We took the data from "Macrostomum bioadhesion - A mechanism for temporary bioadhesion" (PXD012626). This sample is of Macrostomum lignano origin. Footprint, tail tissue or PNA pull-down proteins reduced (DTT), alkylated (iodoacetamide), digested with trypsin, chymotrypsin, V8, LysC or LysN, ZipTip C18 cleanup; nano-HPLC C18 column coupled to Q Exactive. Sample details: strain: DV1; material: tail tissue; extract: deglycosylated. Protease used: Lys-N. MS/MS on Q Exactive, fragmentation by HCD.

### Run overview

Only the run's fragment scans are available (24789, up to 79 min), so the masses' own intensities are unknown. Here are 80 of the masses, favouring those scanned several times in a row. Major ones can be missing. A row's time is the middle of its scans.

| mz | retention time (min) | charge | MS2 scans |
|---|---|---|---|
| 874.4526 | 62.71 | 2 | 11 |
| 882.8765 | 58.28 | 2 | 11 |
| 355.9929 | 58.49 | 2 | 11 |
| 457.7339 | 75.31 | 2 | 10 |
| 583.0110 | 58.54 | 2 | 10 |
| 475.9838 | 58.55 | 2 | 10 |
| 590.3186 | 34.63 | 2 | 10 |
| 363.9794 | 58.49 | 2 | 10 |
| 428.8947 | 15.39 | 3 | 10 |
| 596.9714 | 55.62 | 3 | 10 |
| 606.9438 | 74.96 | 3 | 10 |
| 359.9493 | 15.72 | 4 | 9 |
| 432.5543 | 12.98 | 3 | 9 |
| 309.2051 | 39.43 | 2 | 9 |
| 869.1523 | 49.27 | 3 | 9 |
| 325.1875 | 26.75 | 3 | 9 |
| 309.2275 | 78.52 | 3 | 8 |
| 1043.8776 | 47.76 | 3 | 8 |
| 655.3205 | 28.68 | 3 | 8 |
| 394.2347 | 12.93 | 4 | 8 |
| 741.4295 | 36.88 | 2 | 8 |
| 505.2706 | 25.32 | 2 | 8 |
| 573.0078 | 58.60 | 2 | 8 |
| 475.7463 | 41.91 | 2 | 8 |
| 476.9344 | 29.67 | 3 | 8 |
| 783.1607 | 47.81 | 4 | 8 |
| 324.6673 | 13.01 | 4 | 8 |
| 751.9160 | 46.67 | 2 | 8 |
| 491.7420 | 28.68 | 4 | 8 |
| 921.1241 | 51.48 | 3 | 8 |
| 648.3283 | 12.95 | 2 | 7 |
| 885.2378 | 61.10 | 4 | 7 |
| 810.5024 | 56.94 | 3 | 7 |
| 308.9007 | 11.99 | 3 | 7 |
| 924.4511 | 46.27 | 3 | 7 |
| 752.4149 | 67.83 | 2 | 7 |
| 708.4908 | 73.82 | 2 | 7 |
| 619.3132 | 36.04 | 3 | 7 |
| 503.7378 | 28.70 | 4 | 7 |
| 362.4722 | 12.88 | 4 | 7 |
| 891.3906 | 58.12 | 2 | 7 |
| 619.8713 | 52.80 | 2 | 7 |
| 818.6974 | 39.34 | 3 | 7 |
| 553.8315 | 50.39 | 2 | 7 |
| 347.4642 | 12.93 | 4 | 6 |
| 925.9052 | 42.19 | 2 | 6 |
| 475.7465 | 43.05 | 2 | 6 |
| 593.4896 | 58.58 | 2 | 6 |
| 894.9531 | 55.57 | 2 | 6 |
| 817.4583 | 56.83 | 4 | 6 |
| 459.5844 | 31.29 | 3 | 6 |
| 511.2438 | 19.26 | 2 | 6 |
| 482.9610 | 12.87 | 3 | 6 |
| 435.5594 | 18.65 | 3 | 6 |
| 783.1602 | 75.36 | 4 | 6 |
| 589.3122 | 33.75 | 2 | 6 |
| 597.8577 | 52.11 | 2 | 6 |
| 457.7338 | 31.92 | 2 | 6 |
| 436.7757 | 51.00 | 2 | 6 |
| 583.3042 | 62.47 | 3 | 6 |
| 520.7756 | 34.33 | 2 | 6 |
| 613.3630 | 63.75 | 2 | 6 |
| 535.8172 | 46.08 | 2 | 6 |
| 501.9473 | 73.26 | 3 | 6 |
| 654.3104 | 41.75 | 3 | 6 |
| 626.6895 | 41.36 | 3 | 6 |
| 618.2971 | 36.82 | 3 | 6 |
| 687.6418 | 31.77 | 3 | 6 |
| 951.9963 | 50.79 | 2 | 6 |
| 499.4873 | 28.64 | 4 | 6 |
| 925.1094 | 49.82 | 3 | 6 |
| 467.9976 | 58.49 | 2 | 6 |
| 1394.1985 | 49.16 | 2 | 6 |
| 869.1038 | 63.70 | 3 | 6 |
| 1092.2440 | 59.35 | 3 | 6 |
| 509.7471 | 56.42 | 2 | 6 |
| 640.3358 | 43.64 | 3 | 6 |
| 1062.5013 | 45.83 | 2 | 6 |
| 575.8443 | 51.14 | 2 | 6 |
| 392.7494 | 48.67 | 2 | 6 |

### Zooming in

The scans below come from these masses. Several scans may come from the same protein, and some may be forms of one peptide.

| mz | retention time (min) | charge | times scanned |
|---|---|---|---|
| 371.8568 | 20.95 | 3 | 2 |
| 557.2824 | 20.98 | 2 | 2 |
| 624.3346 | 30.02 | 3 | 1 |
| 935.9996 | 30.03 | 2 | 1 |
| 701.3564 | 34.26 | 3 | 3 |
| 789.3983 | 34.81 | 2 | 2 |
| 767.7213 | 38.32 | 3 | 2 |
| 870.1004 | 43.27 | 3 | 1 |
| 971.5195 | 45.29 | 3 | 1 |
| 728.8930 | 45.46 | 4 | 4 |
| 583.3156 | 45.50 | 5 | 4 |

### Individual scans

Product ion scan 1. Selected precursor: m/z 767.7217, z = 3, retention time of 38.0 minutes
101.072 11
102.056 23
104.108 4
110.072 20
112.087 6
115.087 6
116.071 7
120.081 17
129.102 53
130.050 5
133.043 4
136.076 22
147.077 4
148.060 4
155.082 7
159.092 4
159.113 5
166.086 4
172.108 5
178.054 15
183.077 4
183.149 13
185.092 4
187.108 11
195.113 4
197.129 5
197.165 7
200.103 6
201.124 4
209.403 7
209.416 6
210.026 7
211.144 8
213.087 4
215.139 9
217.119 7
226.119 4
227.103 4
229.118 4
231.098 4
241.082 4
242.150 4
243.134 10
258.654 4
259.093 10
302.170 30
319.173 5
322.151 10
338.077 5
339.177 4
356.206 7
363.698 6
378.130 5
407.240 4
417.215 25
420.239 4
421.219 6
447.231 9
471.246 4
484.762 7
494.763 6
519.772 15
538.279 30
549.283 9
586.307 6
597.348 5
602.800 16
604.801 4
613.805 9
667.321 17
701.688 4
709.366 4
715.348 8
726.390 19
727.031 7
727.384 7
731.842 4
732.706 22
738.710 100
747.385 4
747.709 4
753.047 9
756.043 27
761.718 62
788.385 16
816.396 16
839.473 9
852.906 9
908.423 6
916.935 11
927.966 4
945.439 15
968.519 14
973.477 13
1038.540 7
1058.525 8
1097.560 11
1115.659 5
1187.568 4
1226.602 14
Likeliest peptide: QARIQELEEELETERQGRS
Probability: 0.99
Labelled peaks: 101.07 [a1], 102.06 [imm E], 112.09 [imm R-NH3], 172.11 [a2], 183.08 [b2-NH3], 200.10 [b2], 213.09 [int(ET-H2O)], 215.14 [int(EL-CO)], 231.10 [int(ET)], 241.08 [int(EE-H2O)], 242.15 [int(IQ)], 243.13 [int(EL)], 259.09 [int(EE)], 302.17 [y5 2+], 319.17 [y3], 339.18 [b3-NH3], 356.21 [b3], 363.70 [b6 2+], 417.22 [y7 2+], 420.24 [b7 2+], 447.23 [y4], 484.76 [b8 2+], 538.28 [y9 2+], 549.28 [b9 2+], 586.31 [y5-NH3], 597.35 [b5], 602.80 [y10 2+], 604.80 [b10-H2O 2+], 613.81 [b10 2+], 667.32 [y11 2+], 709.37 [b6-NH3], 715.35 [y6-NH3], 726.39 [b6], 731.84 [y12 2+], 761.72 [parent-H2O 3+], 788.39 [y13 2+], 816.40 [y7-NH3], 839.47 [b7], 852.91 [y14 2+], 908.42 [y15-NH3 2+], 916.94 [y15 2+], 927.97 [b15 2+], 945.44 [y8-NH3], 968.52 [b8], 973.48 [y16 2+], 1058.53 [y9-NH3], 1097.56 [b9], 1187.57 [y10-NH3], 1226.60 [b10]

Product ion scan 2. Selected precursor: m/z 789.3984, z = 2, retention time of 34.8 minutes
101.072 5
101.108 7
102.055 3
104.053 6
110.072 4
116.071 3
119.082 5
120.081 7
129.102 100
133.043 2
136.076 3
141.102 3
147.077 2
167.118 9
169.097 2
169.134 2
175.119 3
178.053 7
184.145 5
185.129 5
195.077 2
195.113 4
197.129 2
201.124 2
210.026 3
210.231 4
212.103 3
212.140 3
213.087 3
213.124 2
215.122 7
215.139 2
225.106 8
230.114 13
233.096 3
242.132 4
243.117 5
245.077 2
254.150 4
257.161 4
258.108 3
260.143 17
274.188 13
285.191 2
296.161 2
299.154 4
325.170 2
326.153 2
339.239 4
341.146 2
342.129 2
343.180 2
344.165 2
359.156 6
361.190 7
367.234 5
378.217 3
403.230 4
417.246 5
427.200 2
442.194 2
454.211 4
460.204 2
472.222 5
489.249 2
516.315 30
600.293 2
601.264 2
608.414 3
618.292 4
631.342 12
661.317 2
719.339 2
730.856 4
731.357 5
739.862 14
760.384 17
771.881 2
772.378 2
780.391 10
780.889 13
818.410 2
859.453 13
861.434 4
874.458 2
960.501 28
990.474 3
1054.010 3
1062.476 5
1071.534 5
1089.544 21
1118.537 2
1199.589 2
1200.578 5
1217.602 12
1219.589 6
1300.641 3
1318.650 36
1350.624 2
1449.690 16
Likeliest peptide: KMTQETVEDLERV
Probability: 0.99
Labelled peaks: 101.07 [imm Q], 101.11 [a1], 102.06 [imm E], 104.05 [imm M], 201.12 [int(TV)], 212.10 [int(TQ-H2O)], 230.11 [int(TQ)], 233.10 [int(MT)], 242.13 [b2-H2O], 243.12 [b2-NH3], 245.08 [int(ED)], 257.16 [y2-NH3], 258.11 [int(QE)], 260.14 [b2], 274.19 [y2], 341.15 [int(TQE-H2O)], 343.18 [b3-H2O], 344.17 [b3-NH3], 359.16 [int(TQE)], 361.19 [b3], 403.23 [y3], 460.20 [int(TQET)], 472.22 [b4-NH3], 489.25 [b4], 516.32 [y4], 601.26 [b5-NH3], 618.29 [b5], 631.34 [y5], 719.34 [b6], 730.86 [b12 2+], 731.36 [b12 2+ iso1], 760.38 [y6], 780.39 [parent-H2O 2+], 780.89 [parent-NH3 2+], 818.41 [b7], 859.45 [y7], 960.50 [y8], 1062.48 [b9], 1071.53 [y9-H2O], 1089.54 [y9], 1199.59 [y10-H2O], 1200.58 [y10-NH3], 1217.60 [y10], 1300.64 [y11-H2O], 1318.65 [y11], 1449.69 [y12]

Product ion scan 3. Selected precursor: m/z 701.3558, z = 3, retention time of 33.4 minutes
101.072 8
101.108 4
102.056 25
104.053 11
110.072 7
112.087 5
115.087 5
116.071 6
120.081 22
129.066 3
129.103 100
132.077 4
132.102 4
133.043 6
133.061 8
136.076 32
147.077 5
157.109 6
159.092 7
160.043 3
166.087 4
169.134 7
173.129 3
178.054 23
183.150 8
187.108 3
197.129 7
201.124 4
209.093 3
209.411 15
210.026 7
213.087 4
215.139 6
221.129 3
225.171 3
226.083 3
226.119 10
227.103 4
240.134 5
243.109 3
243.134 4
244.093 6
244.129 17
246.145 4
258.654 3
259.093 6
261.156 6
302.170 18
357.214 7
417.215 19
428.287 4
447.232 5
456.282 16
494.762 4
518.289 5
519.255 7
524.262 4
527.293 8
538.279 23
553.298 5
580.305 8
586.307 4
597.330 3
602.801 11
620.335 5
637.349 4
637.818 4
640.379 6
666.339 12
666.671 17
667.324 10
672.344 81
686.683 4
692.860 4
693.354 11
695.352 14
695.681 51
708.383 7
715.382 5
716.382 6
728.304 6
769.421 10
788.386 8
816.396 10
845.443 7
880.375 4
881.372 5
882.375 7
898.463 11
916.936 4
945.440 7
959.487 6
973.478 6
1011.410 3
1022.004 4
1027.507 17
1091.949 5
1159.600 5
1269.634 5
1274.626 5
Relative to scan 1, the neutral mass is about 199.10 Da lighter. Recurring here: scan 1's y5 2+, y7 2+, y9 2+, y10 2+, y11 2+, y13 2+, y15 2+ and y16 2+. Shifted by that mass: that scan's b6 to 527.29 (b4 here), b7 to 640.38 (b5 here), b8 to 769.42 (b6 here), b9 to 898.46 (b7 here), b10 to 1027.51 (b8 here).
Likeliest peptide: RIQELEEELETERQGRS
Probability: 0.99
Labelled peaks: 101.07 [imm Q], 102.06 [imm E], 112.09 [imm R-NH3], 302.17 [y5 2+], 417.22 [y7 2+], 447.23 [y4], 527.29 [b4], 538.28 [y9 2+], 586.31 [y5-NH3], 602.80 [y10 2+], 640.38 [b5], 667.32 [y11 2+], 695.35 [parent-H2O 3+], 695.68 [parent-NH3 3+], 769.42 [b6], 788.39 [y13 2+], 816.40 [y7-NH3], 898.46 [b7], 916.94 [y15 2+], 945.44 [y8-NH3], 973.48 [y16 2+], 1027.51 [b8], 1269.63 [b10]

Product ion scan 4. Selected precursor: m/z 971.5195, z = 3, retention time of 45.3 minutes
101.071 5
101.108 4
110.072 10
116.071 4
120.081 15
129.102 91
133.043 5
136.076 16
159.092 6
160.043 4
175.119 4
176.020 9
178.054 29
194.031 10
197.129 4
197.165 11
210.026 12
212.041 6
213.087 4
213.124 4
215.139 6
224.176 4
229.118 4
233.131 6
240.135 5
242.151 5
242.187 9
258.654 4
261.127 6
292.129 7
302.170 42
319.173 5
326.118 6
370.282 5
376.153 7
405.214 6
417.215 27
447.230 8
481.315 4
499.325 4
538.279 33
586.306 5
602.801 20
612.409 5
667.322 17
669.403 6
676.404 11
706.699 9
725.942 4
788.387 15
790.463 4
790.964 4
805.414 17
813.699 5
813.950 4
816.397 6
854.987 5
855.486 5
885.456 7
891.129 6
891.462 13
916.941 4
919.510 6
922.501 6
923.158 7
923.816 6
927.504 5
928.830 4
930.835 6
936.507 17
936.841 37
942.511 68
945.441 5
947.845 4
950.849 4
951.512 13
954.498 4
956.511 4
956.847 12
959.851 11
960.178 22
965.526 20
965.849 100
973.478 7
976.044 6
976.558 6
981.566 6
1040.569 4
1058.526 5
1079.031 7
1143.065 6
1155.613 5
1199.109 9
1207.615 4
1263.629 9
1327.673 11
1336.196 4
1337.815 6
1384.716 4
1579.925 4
Relative to scan 1, this peptide measures about 611.39 Da heavier. Shared peaks include scan 1's y5 2+, y7 2+, y9 2+, y10 2+, y11 2+, y13 2+, y15 2+ and y16 2+. Shifted by that mass, divided by the ion's charge: that scan's b6 2+ to 669.40 (b11 2+ here), b7 2+ to 725.94 (b12 2+ here), b8 to 1579.93 (b13 here), b8 2+ to 790.46 (b13 2+ here), b9 2+ to 854.99 (b14 2+ here).
Likeliest peptide: KIKELQARIQELEEELETERQGRS
Probability: 0.99
Labelled peaks: 101.07 [imm Q], 101.11 [a1], 224.18 [b2-H2O], 242.15 [int(LQ)], 242.19 [b2], 302.17 [y5 2+], 319.17 [y3], 370.28 [b3], 417.22 [y7 2+], 447.23 [y4], 481.32 [b4-H2O], 499.33 [b4], 538.28 [y9 2+], 586.31 [y5-NH3], 602.80 [y10 2+], 612.41 [b5], 667.32 [y11 2+], 669.40 [b11 2+], 725.94 [b12 2+], 788.39 [y13 2+], 790.46 [b13 2+], 790.96 [b13 2+ iso1], 816.40 [y7-NH3], 854.99 [b14 2+], 855.49 [b14 2+ iso1], 891.13 [y22 3+], 891.46 [y22 3+ iso1], 916.94 [y15 2+], 919.51 [b15 2+], 945.44 [y8-NH3], 965.53 [parent-H2O 3+], 965.85 [parent-NH3 3+], 973.48 [y16 2+], 976.04 [b16 2+], 1040.57 [b17 2+], 1058.53 [y9-NH3], 1155.61 [b19 2+], 1199.11 [y20-NH3 2+], 1207.62 [y20 2+], 1263.63 [y21-NH3 2+], 1327.67 [y22-NH3 2+], 1336.20 [y22 2+], 1579.93 [b13]

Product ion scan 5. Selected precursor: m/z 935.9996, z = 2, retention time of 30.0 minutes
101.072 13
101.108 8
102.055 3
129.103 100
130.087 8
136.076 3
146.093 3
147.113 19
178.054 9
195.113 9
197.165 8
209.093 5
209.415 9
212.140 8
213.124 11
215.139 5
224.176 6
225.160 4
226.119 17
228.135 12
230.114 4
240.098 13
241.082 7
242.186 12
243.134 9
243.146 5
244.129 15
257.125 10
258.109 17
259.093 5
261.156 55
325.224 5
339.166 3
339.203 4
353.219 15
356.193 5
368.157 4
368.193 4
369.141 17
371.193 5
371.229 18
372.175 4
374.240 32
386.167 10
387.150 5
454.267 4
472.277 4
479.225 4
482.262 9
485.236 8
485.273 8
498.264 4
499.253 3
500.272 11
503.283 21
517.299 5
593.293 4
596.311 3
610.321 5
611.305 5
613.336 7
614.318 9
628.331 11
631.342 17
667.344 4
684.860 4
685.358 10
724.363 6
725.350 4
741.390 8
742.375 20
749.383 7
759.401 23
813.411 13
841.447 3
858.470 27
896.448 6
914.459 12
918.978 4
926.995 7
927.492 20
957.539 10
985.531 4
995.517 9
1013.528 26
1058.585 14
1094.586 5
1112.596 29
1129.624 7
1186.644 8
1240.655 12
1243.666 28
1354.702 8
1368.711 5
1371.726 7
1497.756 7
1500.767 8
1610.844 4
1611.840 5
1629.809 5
Likeliest peptide: KLEEQGGATVVQQELNK
Probability: 0.99
Labelled peaks: 101.07 [imm Q], 101.11 [a1], 102.06 [imm E], 129.10 [y1-H2O], 130.09 [y1-NH3], 147.11 [y1], 215.14 [int(LE-CO)], 224.18 [b2-H2O], 225.16 [b2-NH3], 228.14 [int(VQ)], 230.11 [int(GAT)], 240.10 [int(EQ-H2O)], 241.08 [int(EE-H2O)], 242.19 [b2], 243.13 [int(LE)], 243.15 [y2-H2O], 244.13 [y2-NH3], 257.13 [int(QQ)], 258.11 [int(EQ)], 259.09 [int(EE)], 261.16 [y2], 353.22 [b3-H2O], 356.19 [int(VQQ)], 368.16 [int(QQE-H2O)], 369.14 [int(EEQ-H2O)], 371.19 [int(QEL)], 371.23 [b3], 372.18 [int(LEE)], 374.24 [y3], 386.17 [int(QQE)], 387.15 [int(EEQ)], 472.28 [a4], 482.26 [b4-H2O], 485.24 [int(VQQE)], 485.27 [y4-H2O], 498.26 [b10-H2O 2+], 499.25 [int(QQEL)], 500.27 [b4], 503.28 [y4], 610.32 [b5-H2O], 611.31 [b5-NH3], 613.34 [y5-H2O], 614.32 [y5-NH3], 628.33 [b5], 631.34 [y5], 667.34 [b6-H2O], 684.86 [b13 2+], 685.36 [b6], 724.36 [b7-H2O], 725.35 [b7-NH3], 741.39 [y6-H2O], 742.38 [b7], 749.38 [b14 2+], 759.40 [y6], 813.41 [b8], 841.45 [y7-NH3], 858.47 [y7], 896.45 [b9-H2O], 914.46 [b9], 927.00 [parent-H2O 2+], 927.49 [parent-NH3 2+], 957.54 [y8], 985.53 [a10], 995.52 [b10-H2O], 1013.53 [b10], 1058.59 [y9], 1094.59 [b11-H2O], 1112.60 [b11], 1129.62 [y10], 1186.64 [y11], 1240.66 [b12], 1243.67 [y12], 1354.70 [y13-NH3], 1368.71 [b13], 1371.73 [y13], 1497.76 [b14], 1500.77 [y14], 1610.84 [b15], 1611.84 [b15 iso1], 1629.81 [y15]

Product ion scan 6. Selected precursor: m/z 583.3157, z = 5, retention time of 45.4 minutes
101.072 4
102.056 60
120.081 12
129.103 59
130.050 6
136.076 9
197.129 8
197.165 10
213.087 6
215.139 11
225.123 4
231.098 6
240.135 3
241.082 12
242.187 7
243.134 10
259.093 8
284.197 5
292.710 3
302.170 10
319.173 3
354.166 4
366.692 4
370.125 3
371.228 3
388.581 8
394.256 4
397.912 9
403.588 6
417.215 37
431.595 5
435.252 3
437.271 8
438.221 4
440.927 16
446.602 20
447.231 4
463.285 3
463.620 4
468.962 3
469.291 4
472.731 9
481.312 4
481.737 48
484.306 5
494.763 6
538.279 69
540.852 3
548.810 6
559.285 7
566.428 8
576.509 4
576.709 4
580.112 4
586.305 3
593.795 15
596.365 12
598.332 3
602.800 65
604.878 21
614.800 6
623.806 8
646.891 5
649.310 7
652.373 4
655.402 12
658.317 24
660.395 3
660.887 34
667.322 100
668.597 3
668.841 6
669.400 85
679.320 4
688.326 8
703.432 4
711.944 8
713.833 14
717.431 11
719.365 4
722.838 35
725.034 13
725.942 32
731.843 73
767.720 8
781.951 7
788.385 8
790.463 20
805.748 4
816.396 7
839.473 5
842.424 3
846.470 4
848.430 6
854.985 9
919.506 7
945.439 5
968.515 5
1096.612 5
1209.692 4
Same neutral mass as scan 4, in a different charge state and at about the same time. Shared peaks include scan 4's y3, y4, y5 2+, y7 2+, y9 2+, y10 2+, y11 2+ and y13 2+.
Likeliest peptide: KIKELQARIQELEEELETERQGRS
Probability: 0.99
Labelled peaks: 101.07 [imm Q], 102.06 [imm E], 213.09 [int(ET-H2O)], 215.14 [int(EL-CO)], 225.12 [int(EL-H2O)], 231.10 [int(ET)], 241.08 [int(EE-H2O)], 242.19 [b2], 243.13 [int(EL)], 259.09 [int(EE)], 302.17 [y5 2+], 319.17 [y3], 366.69 [y6 2+], 371.23 [int(IKE)], 403.59 [b10 3+], 417.22 [y7 2+], 446.60 [b11 3+], 447.23 [y4], 469.29 [int(LQAR)], 472.73 [y8-H2O 2+], 481.31 [b4-H2O], 481.74 [y8 2+], 484.31 [b8 2+], 538.28 [y9 2+], 540.85 [b9 2+], 586.31 [y5-NH3], 593.80 [y10-H2O 2+], 596.37 [b10-NH3 2+], 602.80 [y10 2+], 604.88 [b10 2+], 658.32 [y11-H2O 2+], 660.40 [b11-H2O 2+], 660.89 [b11-NH3 2+], 667.32 [y11 2+], 669.40 [b11 2+], 717.43 [b12-NH3 2+], 722.84 [y12-H2O 2+], 725.03 [y18 3+], 725.94 [b12 2+], 731.84 [y12 2+], 767.72 [y19 3+], 781.95 [b13-NH3 2+], 788.39 [y13 2+], 790.46 [b13 2+], 816.40 [y7-NH3], 846.47 [b14-NH3 2+], 848.43 [y21 3+], 854.99 [b14 2+], 919.51 [b15 2+], 945.44 [y8-NH3]

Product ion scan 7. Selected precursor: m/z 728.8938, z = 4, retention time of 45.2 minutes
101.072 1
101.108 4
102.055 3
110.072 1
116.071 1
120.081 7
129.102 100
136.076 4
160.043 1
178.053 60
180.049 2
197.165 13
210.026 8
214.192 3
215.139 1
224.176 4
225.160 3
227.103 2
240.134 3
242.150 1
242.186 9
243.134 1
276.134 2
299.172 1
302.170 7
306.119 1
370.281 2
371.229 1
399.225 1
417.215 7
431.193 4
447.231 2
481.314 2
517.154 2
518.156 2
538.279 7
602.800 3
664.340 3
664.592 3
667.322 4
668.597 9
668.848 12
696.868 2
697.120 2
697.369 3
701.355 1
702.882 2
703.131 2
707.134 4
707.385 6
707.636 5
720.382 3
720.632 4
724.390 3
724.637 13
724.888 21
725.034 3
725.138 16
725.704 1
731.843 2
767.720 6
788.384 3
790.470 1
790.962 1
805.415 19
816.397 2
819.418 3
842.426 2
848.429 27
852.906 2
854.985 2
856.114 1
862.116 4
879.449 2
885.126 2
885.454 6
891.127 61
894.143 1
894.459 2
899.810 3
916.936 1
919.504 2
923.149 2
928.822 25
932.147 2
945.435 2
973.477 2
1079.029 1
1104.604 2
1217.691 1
Same neutral mass as scan 6, at another charge and at about the same time. Recurring here: that scan's y9 2+, y10 2+, y11 2+, y12 2+, y13 2+, y18 3+, y19 3+ and y21 3+.
Likeliest peptide: KIKELQARIQELEEELETERQGRS
Probability: 0.99
Labelled peaks: 101.07 [imm Q], 101.11 [a1], 102.06 [imm E], 214.19 [a2], 224.18 [b2-H2O], 225.16 [b2-NH3], 242.19 [b2], 302.17 [y5 2+], 370.28 [b3], 371.23 [int(IKE)], 417.22 [y7 2+], 447.23 [y4], 481.31 [b4-H2O], 538.28 [y9 2+], 602.80 [y10 2+], 667.32 [y11 2+], 668.60 [y22 4+], 668.85 [y22 4+ iso1], 696.87 [y23 4+], 697.12 [y23 4+ iso1], 697.37 [y23 4+ iso2], 701.36 [y17 3+], 724.39 [parent-H2O 4+], 724.64 [parent-NH3 4+], 724.89 [parent-NH3 4+ iso1], 725.03 [y18 3+], 725.14 [parent-NH3 4+ iso2], 731.84 [y12 2+], 767.72 [y19 3+], 788.38 [y13 2+], 790.47 [b13 2+], 805.42 [y20 3+], 816.40 [y7-NH3], 848.43 [y21 3+], 852.91 [y14 2+], 854.99 [b14 2+], 891.13 [y22 3+], 916.94 [y15 2+], 919.50 [b15 2+], 928.82 [y23 3+], 945.44 [y8-NH3], 973.48 [y16 2+]

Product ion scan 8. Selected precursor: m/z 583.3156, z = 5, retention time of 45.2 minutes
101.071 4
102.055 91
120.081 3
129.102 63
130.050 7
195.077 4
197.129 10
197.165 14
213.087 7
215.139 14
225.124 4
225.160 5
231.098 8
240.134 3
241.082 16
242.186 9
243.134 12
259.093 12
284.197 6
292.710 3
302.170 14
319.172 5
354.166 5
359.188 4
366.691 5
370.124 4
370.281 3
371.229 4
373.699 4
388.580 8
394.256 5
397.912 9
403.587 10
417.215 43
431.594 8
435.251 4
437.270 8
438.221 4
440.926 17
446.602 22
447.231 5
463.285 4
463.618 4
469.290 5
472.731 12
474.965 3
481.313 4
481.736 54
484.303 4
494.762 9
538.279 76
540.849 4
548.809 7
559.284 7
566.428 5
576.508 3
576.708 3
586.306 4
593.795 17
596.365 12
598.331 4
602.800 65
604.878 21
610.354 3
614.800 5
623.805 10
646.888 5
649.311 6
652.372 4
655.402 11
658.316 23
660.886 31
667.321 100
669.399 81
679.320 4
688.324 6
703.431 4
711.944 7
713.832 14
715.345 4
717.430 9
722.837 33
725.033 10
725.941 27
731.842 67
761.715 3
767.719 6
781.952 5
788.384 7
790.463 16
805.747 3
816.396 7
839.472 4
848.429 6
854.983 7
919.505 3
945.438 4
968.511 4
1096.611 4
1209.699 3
Same precursor as scan 6 and at about the same time. Shared peaks include scan 6's y9 2+, y10 2+, y11 2+, y12 2+, y13 2+, y18 3+, y19 3+ and y21 3+.
Likeliest peptide: KIKELQARIQELEEELETERQGRS
Probability: 0.99
Labelled peaks: 101.07 [imm Q], 102.06 [imm E], 213.09 [int(ET-H2O)], 215.14 [int(EL-CO)], 225.12 [int(EL-H2O)], 225.16 [b2-NH3], 231.10 [int(ET)], 241.08 [int(EE-H2O)], 242.19 [b2], 243.13 [int(EL)], 259.09 [int(EE)], 302.17 [y5 2+], 319.17 [y3], 359.19 [y9 3+], 366.69 [y6 2+], 370.28 [b3], 371.23 [int(IKE)], 403.59 [b10 3+], 417.22 [y7 2+], 446.60 [b11 3+], 447.23 [y4], 469.29 [int(LQAR)], 472.73 [y8-H2O 2+], 481.31 [b4-H2O], 481.74 [y8 2+], 484.30 [b8 2+], 538.28 [y9 2+], 540.85 [b9 2+], 586.31 [y5-NH3], 593.80 [y10-H2O 2+], 596.37 [b10-NH3 2+], 602.80 [y10 2+], 604.88 [b10 2+], 658.32 [y11-H2O 2+], 660.89 [b11-NH3 2+], 667.32 [y11 2+], 669.40 [b11 2+], 715.35 [y6-NH3], 717.43 [b12-NH3 2+], 722.84 [y12-H2O 2+], 725.03 [y18 3+], 725.94 [b12 2+], 731.84 [y12 2+], 767.72 [y19 3+], 781.95 [b13-NH3 2+], 788.38 [y13 2+], 790.46 [b13 2+], 816.40 [y7-NH3], 848.43 [y21 3+], 854.98 [b14 2+], 919.51 [b15 2+], 945.44 [y8-NH3]

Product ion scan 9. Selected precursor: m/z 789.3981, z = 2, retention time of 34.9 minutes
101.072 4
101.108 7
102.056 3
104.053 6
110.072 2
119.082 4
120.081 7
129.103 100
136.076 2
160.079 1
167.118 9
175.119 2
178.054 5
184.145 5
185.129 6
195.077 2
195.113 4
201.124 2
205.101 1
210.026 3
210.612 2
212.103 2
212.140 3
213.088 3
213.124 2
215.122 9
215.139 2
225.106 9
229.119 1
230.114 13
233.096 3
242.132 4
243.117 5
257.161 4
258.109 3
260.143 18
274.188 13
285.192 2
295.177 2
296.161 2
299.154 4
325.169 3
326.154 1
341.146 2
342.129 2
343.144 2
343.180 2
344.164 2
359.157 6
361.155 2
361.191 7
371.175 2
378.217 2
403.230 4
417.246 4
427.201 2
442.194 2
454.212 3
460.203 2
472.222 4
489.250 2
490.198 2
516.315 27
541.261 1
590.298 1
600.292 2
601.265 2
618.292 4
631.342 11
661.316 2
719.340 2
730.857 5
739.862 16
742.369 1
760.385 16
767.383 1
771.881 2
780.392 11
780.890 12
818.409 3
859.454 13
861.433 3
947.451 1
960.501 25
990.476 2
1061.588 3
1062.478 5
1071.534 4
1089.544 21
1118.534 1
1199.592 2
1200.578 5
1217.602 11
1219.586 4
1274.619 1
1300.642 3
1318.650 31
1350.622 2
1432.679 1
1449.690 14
Same precursor as scan 2 and at about the same time. The peaks in common include scan 2's y5, y6, y7, y8, y9, y10, y11 and y12.
Likeliest peptide: KMTQETVEDLERV
Probability: 0.99
Labelled peaks: 101.07 [imm Q], 101.11 [a1], 102.06 [imm E], 104.05 [imm M], 201.12 [int(TV)], 205.10 [int(MT-CO)], 212.10 [int(TQ-H2O)], 229.12 [int(VE)], 230.11 [int(TQ)], 233.10 [int(MT)], 242.13 [b2-H2O], 243.12 [b2-NH3], 257.16 [y2-NH3], 258.11 [int(QE)], 260.14 [b2], 274.19 [y2], 341.15 [int(TQE-H2O)], 343.14 [int(MTQ-H2O)], 343.18 [b3-H2O], 344.16 [b3-NH3], 359.16 [int(TQE)], 361.16 [int(MTQ)], 361.19 [b3], 403.23 [y3], 460.20 [int(TQET)], 472.22 [b4-NH3], 489.25 [b4], 490.20 [int(MTQE)], 516.32 [y4], 590.30 [a5], 601.27 [b5-NH3], 618.29 [b5], 631.34 [y5], 719.34 [b6], 730.86 [b12 2+], 742.37 [y6-H2O], 760.39 [y6], 780.39 [parent-H2O 2+], 780.89 [parent-NH3 2+], 818.41 [b7], 859.45 [y7], 947.45 [b8], 960.50 [y8], 1062.48 [b9], 1071.53 [y9-H2O], 1089.54 [y9], 1199.59 [y10-H2O], 1200.58 [y10-NH3], 1217.60 [y10], 1300.64 [y11-H2O], 1318.65 [y11], 1449.69 [y12]

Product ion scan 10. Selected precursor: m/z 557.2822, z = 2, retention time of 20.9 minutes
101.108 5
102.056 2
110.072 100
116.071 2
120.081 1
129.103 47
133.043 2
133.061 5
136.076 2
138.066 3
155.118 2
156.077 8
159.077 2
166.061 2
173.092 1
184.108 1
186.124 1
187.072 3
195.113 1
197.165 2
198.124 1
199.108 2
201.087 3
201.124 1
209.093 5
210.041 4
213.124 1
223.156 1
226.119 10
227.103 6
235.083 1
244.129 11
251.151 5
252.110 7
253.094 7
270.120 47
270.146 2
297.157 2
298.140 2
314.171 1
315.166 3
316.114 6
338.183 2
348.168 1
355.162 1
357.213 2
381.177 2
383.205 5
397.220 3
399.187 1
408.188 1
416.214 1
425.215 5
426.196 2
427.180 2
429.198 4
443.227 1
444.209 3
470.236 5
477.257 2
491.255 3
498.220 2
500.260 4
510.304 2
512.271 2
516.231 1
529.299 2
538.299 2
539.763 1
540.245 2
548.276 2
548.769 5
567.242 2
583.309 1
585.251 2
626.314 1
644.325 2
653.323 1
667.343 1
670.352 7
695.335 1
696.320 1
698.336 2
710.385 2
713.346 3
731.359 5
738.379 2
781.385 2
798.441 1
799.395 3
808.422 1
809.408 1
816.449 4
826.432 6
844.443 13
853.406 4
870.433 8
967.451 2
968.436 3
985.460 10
Likeliest peptide: KDAELSSLHN
Probability: 0.99
Labelled peaks: 101.11 [a1], 102.06 [imm E], 110.07 [imm H], 133.06 [y1], 159.08 [int(DA-CO)], 173.09 [int(AE-CO)], 187.07 [int(DA)], 201.09 [int(AE)], 201.12 [int(LS)], 223.16 [int(LH-CO)], 226.12 [b2-H2O], 227.10 [b2-NH3], 244.13 [b2], 251.15 [int(LH)], 252.11 [y2-H2O], 253.09 [y2-NH3], 270.12 [y2], 270.15 [b5-H2O 2+], 297.16 [b3-H2O], 298.14 [b3-NH3], 314.17 [int(AEL)], 315.17 [b3], 316.11 [int(DAE)], 338.18 [int(SLH)], 383.21 [y3], 416.21 [a4], 425.22 [int(SSLH)], 426.20 [b4-H2O], 427.18 [b4-NH3], 429.20 [int(DAEL)], 444.21 [b4], 470.24 [y4], 491.26 [b9 2+], 540.25 [y5-NH3], 548.28 [parent-H2O 2+], 548.77 [parent-NH3 2+], 626.31 [b6-H2O], 644.33 [b6], 653.32 [y6-NH3], 670.35 [y6], 713.35 [b7-H2O], 731.36 [b7], 781.39 [y7-H2O], 799.40 [y7], 816.45 [a8], 826.43 [b8-H2O], 844.44 [b8], 853.41 [y8-NH3], 870.43 [y8], 967.45 [y9-H2O], 968.44 [y9-NH3], 985.46 [y9]

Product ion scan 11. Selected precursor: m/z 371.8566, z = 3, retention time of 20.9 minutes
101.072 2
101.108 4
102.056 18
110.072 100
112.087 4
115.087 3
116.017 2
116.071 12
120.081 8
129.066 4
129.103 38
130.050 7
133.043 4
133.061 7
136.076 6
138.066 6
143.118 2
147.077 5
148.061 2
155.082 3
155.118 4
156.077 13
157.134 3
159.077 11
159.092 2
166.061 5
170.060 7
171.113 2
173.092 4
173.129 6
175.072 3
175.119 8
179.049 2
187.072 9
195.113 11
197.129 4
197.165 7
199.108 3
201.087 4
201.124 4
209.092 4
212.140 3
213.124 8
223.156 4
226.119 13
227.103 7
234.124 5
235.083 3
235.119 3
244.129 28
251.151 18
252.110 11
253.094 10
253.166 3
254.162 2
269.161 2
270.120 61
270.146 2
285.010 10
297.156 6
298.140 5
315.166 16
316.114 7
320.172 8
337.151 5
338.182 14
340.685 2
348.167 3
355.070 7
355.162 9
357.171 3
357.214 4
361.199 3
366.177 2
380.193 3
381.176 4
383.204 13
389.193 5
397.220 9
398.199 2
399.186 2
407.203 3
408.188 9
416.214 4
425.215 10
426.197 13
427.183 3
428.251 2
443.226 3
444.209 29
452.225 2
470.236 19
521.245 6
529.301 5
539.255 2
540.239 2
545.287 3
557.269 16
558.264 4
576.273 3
The same neutral mass as scan 10, at another charge and at about the same time. Recurring here: scan 10's b2, b3, b4, y1, y2, y3 and y4.
Likeliest peptide: KDAELSSLHN
Probability: 0.99
Labelled peaks: 101.11 [a1], 102.06 [imm E], 110.07 [imm H], 133.06 [y1], 147.08 [int(SS-CO)], 159.08 [int(DA-CO)], 173.09 [int(AE-CO)], 173.13 [int(LS-CO)], 175.07 [int(SS)], 187.07 [int(DA)], 201.09 [int(AE)], 201.12 [int(LS)], 223.16 [int(LH-CO)], 226.12 [b2-H2O], 227.10 [b2-NH3], 244.13 [b2], 251.15 [int(LH)], 252.11 [y2-H2O], 253.09 [y2-NH3], 270.12 [y2], 270.15 [b5-H2O 2+], 297.16 [b3-H2O], 298.14 [b3-NH3], 315.17 [b3], 316.11 [int(DAE)], 320.17 [int(SLH-H2O)], 338.18 [int(SLH)], 383.20 [y3], 416.21 [a4], 425.22 [int(SSLH)], 426.20 [b4-H2O], 427.18 [b4-NH3], 444.21 [b4], 452.23 [y4-H2O], 470.24 [y4], 539.26 [y5-H2O], 540.24 [y5-NH3], 557.27 [y5]

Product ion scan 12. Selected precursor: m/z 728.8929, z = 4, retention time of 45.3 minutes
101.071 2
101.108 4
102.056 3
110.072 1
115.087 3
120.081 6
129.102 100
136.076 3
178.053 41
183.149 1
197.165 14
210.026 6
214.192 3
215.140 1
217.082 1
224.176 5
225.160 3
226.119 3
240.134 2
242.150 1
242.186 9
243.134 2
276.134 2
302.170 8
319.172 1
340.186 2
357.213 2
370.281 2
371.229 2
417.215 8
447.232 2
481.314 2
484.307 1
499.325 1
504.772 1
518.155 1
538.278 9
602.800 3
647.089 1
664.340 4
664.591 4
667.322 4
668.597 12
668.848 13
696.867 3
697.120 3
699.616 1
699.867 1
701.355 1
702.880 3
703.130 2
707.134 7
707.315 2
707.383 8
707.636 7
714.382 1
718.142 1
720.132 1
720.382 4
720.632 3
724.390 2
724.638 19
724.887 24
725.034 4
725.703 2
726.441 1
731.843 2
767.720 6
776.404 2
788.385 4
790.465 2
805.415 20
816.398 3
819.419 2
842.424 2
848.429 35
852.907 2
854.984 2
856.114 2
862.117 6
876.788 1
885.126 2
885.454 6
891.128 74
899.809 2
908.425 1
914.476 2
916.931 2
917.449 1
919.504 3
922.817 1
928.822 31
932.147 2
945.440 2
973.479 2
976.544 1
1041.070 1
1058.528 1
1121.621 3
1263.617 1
The same neutral mass as scan 6, at another charge and at about the same time. Recurring here: scan 6's y9 2+, y10 2+, y11 2+, y12 2+, y13 2+, y18 3+, y19 3+ and y21 3+.
Likeliest peptide: KIKELQARIQELEEELETERQGRS
Probability: 0.99
Labelled peaks: 101.07 [imm Q], 101.11 [a1], 102.06 [imm E], 214.19 [a2], 215.14 [int(EL-CO)], 224.18 [b2-H2O], 225.16 [b2-NH3], 242.15 [int(LQ)], 242.19 [b2], 243.13 [int(EL)], 302.17 [y5 2+], 319.17 [y3], 370.28 [b3], 371.23 [int(IKE)], 417.22 [y7 2+], 447.23 [y4], 481.31 [b4-H2O], 484.31 [b8 2+], 499.33 [b4], 538.28 [y9 2+], 602.80 [y10 2+], 667.32 [y11 2+], 668.60 [y22 4+], 668.85 [y22 4+ iso1], 696.87 [y23 4+], 697.12 [y23 4+ iso1], 701.36 [y17 3+], 724.39 [parent-H2O 4+], 724.64 [parent-NH3 4+], 724.89 [parent-NH3 4+ iso1], 725.03 [y18 3+], 731.84 [y12 2+], 767.72 [y19 3+], 788.39 [y13 2+], 790.47 [b13 2+], 805.42 [y20 3+], 816.40 [y7-NH3], 848.43 [y21 3+], 852.91 [y14 2+], 854.98 [b14 2+], 891.13 [y22 3+], 908.43 [y15-NH3 2+], 916.93 [y15 2+], 919.50 [b15 2+], 928.82 [y23 3+], 945.44 [y8-NH3], 973.48 [y16 2+], 1058.53 [y9-NH3], 1263.62 [y21-NH3 2+]

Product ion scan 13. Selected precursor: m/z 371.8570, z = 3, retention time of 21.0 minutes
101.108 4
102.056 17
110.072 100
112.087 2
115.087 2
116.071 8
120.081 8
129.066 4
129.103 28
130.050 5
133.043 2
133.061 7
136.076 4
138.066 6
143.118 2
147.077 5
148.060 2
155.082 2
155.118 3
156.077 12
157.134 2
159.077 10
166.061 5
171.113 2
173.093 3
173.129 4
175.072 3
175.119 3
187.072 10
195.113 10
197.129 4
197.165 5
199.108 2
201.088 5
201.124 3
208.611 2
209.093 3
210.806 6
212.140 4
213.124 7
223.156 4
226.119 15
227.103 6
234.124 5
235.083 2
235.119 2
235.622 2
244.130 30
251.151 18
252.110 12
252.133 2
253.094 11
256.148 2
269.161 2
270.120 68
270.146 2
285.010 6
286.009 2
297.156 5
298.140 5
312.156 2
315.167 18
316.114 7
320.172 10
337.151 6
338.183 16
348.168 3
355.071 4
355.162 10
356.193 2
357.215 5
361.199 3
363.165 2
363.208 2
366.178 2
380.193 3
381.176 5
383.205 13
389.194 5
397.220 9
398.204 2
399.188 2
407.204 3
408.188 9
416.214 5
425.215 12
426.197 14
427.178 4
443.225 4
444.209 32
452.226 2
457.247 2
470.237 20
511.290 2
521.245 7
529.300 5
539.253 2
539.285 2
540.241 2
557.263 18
Same neutral mass as scan 10, at another charge and at about the same time. The peaks in common include that scan's b2, b3, b4, y1, y2, y3 and y4.
Likeliest peptide: KDAELSSLHN
Probability: 0.99
Labelled peaks: 101.11 [a1], 102.06 [imm E], 110.07 [imm H], 133.06 [y1], 147.08 [int(SS-CO)], 159.08 [int(DA-CO)], 173.09 [int(AE-CO)], 173.13 [int(LS-CO)], 175.07 [int(SS)], 187.07 [int(DA)], 201.09 [int(AE)], 201.12 [int(LS)], 223.16 [int(LH-CO)], 226.12 [b2-H2O], 227.10 [b2-NH3], 235.62 [y4 2+], 244.13 [b2], 251.15 [int(LH)], 252.11 [y2-H2O], 253.09 [y2-NH3], 270.12 [y2], 270.15 [b5-H2O 2+], 297.16 [b3-H2O], 298.14 [b3-NH3], 315.17 [b3], 316.11 [int(DAE)], 320.17 [int(SLH-H2O)], 338.18 [int(SLH)], 383.21 [y3], 416.21 [a4], 425.22 [int(SSLH)], 426.20 [b4-H2O], 444.21 [b4], 452.23 [y4-H2O], 470.24 [y4], 539.25 [y5-H2O], 539.29 [b5-H2O], 540.24 [y5-NH3], 557.26 [y5]

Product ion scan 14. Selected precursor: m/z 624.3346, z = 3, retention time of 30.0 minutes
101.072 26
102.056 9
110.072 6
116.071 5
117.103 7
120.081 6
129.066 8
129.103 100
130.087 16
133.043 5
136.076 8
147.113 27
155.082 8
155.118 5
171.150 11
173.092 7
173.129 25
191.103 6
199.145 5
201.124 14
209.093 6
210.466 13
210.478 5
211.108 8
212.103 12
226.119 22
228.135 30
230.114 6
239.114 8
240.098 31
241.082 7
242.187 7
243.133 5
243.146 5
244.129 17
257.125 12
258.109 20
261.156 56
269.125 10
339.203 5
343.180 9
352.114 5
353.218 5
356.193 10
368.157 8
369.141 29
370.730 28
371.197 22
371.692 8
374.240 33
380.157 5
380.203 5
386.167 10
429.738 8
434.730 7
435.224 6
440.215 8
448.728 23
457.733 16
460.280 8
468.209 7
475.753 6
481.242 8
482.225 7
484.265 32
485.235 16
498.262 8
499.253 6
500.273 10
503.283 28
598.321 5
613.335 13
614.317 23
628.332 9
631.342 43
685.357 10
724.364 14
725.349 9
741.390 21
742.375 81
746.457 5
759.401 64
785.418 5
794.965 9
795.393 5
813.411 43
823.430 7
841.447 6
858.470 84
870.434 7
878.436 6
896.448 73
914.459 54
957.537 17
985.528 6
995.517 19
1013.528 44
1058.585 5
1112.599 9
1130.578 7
The same neutral mass as scan 5, at another charge and at about the same time. Recurring here: scan 5's y2, y3, y4, y5, y6, y7, y8 and y9.
Likeliest peptide: KLEEQGGATVVQQELNK
Probability: 0.99
Labelled peaks: 101.07 [imm Q], 102.06 [imm E], 129.07 [int(GA)], 129.10 [y1-H2O], 130.09 [y1-NH3], 147.11 [y1], 155.08 [int(AT-H2O)], 171.15 [int(VV-CO)], 173.09 [int(AT)], 173.13 [int(TV-CO)], 199.15 [int(VV)], 201.12 [int(TV)], 212.10 [int(GAT-H2O)], 228.14 [int(VQ)], 230.11 [int(GAT)], 240.10 [int(EQ-H2O)], 242.19 [b2], 243.13 [int(LE)], 243.15 [y2-H2O], 244.13 [y2-NH3], 257.13 [int(QQ)], 258.11 [int(EQ)], 261.16 [y2], 343.18 [b6 2+], 353.22 [b3-H2O], 356.19 [int(VQQ)], 368.16 [int(QQE-H2O)], 371.20 [y6-H2O 2+], 371.69 [b7 2+], 374.24 [y3], 380.20 [y6 2+], 386.17 [int(QQE)], 429.74 [y7 2+], 448.73 [b9-H2O 2+], 457.73 [b9 2+], 485.24 [int(VQQE)], 498.26 [b10-H2O 2+], 499.25 [int(QQEL)], 500.27 [b4], 503.28 [y4], 613.34 [y5-H2O], 614.32 [y5-NH3], 628.33 [b5], 631.34 [y5], 685.36 [b6], 724.36 [b7-H2O], 725.35 [b7-NH3], 741.39 [y6-H2O], 742.38 [b7], 759.40 [y6], 785.42 [a8], 795.39 [b8-H2O], 813.41 [b8], 841.45 [y7-NH3], 858.47 [y7], 896.45 [b9-H2O], 914.46 [b9], 957.54 [y8], 985.53 [a10], 995.52 [b10-H2O], 1013.53 [b10], 1058.59 [y9], 1112.60 [b11]

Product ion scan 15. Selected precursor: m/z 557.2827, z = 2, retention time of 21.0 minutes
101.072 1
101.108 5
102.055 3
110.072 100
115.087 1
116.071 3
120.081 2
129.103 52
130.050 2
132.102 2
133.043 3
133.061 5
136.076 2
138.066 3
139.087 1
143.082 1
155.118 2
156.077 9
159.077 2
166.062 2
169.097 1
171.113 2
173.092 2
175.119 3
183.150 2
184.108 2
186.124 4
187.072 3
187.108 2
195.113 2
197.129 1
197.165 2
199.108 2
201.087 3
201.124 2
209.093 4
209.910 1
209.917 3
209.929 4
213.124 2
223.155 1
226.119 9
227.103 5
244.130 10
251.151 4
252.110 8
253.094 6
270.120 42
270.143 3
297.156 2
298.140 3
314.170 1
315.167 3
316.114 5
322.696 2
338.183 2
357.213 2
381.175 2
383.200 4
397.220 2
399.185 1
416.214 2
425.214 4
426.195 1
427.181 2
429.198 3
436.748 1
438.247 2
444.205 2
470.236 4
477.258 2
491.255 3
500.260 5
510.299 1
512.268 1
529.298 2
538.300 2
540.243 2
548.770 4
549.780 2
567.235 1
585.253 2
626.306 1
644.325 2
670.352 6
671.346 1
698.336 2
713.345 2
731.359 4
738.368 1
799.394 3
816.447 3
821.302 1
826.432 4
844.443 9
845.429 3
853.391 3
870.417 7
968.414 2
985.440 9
The same precursor as scan 10 and at about the same time. Shared peaks include scan 10's b8, b9 2+, y1, y2, y3, y4, y6 and y7.
Likeliest peptide: KDAELSSLHN
Probability: 0.99
Labelled peaks: 101.11 [a1], 102.06 [imm E], 110.07 [imm H], 133.06 [y1], 159.08 [int(DA-CO)], 173.09 [int(AE-CO)], 187.07 [int(DA)], 201.09 [int(AE)], 201.12 [int(LS)], 223.16 [int(LH-CO)], 226.12 [b2-H2O], 227.10 [b2-NH3], 244.13 [b2], 251.15 [int(LH)], 252.11 [y2-H2O], 253.09 [y2-NH3], 270.12 [y2], 270.14 [b5-H2O 2+], 297.16 [b3-H2O], 298.14 [b3-NH3], 314.17 [int(AEL)], 315.17 [b3], 316.11 [int(DAE)], 338.18 [int(SLH)], 383.20 [y3], 416.21 [a4], 425.21 [int(SSLH)], 426.20 [b4-H2O], 427.18 [b4-NH3], 429.20 [int(DAEL)], 444.21 [b4], 470.24 [y4], 491.26 [b9 2+], 540.24 [y5-NH3], 548.77 [parent-NH3 2+], 644.33 [b6], 670.35 [y6], 713.35 [b7-H2O], 731.36 [b7], 799.39 [y7], 816.45 [a8], 826.43 [b8-H2O], 844.44 [b8]

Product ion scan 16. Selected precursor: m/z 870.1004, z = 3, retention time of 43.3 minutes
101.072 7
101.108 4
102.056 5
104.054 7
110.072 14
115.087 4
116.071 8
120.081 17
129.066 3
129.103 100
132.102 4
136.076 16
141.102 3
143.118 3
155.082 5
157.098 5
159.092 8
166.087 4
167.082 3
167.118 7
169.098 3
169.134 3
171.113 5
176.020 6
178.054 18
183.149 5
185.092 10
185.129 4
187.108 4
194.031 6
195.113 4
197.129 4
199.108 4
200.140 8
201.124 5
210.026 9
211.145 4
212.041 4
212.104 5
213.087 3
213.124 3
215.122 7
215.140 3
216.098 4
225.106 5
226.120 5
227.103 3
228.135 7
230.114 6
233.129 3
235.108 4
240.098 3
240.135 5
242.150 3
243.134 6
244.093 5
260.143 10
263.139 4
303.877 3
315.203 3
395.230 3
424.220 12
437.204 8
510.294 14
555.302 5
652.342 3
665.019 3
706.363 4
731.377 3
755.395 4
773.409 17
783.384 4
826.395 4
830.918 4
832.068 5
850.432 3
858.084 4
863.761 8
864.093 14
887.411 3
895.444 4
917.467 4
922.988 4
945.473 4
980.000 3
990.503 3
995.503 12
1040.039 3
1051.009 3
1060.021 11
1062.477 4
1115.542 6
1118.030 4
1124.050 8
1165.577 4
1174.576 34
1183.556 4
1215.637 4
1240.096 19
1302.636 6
Likeliest peptide: KMTQETVEDLERVKRDMEEQI with an M+1 precursor
Probability: 0.99
Labelled peaks: 101.07 [imm Q], 101.11 [a1], 102.06 [imm E], 104.05 [imm M], 132.10 [y1], 242.15 [y2-H2O], 243.13 [y2-NH3], 260.14 [b2], 652.34 [y10 2+], 773.41 [y12 2+], 783.38 [y19 3+], 830.92 [y13 2+], 863.76 [parent-H2O 3+], 864.09 [parent-NH3 3+], 895.44 [y14 2+], 980.00 [b16 2+], 995.50 [y16 2+], 1051.01 [y17-H2O 2+], 1060.02 [y17 2+], 1062.48 [b9], 1115.54 [y18-NH3 2+], 1124.05 [y18 2+], 1174.58 [b19 2+], 1240.10 [y20 2+]

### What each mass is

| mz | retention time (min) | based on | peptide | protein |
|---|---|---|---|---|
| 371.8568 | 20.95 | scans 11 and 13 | KDAELSSLHN | Myosin heavy chain (A0A267EE99) |
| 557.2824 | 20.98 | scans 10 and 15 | KDAELSSLHN | Myosin heavy chain (A0A267EE99) |
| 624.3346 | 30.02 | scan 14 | KLEEQGGATVVQQELNK | Myosin heavy chain (A0A267EE99) |
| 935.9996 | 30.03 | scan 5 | KLEEQGGATVVQQELNK | Myosin heavy chain (A0A267EE99) |
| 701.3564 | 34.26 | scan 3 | RIQELEEELETERQGRS | Myosin heavy chain (A0A267EE99) |
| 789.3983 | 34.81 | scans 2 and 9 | KMTQETVEDLERV | Myosin heavy chain (A0A267EE99) |
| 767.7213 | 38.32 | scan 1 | QARIQELEEELETERQGRS | Myosin heavy chain (A0A267EE99) |
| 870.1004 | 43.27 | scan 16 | KMTQETVEDLERVKRDMEEQI with an M+1 precursor | Myosin heavy chain (A0A267EE99) |
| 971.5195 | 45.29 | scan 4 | KIKELQARIQELEEELETERQGRS | Myosin heavy chain (A0A267EE99) |
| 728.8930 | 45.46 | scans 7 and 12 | KIKELQARIQELEEELETERQGRS | Myosin heavy chain (A0A267EE99) |
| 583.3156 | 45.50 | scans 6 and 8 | KIKELQARIQELEEELETERQGRS | Myosin heavy chain (A0A267EE99) |

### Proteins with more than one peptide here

- Scans 1, 2, 3, 4, 5, 6, 7, 8, 9, 10, 11, 12, 13, 14, 15 and 16: 7 peptides of Myosin heavy chain (BOX15_Mlig030327g1, A0A267EE99). These scans cover residues 1057-1077, 1080-1089, 1104-1127 and 1146-1162 of its 1943 residues.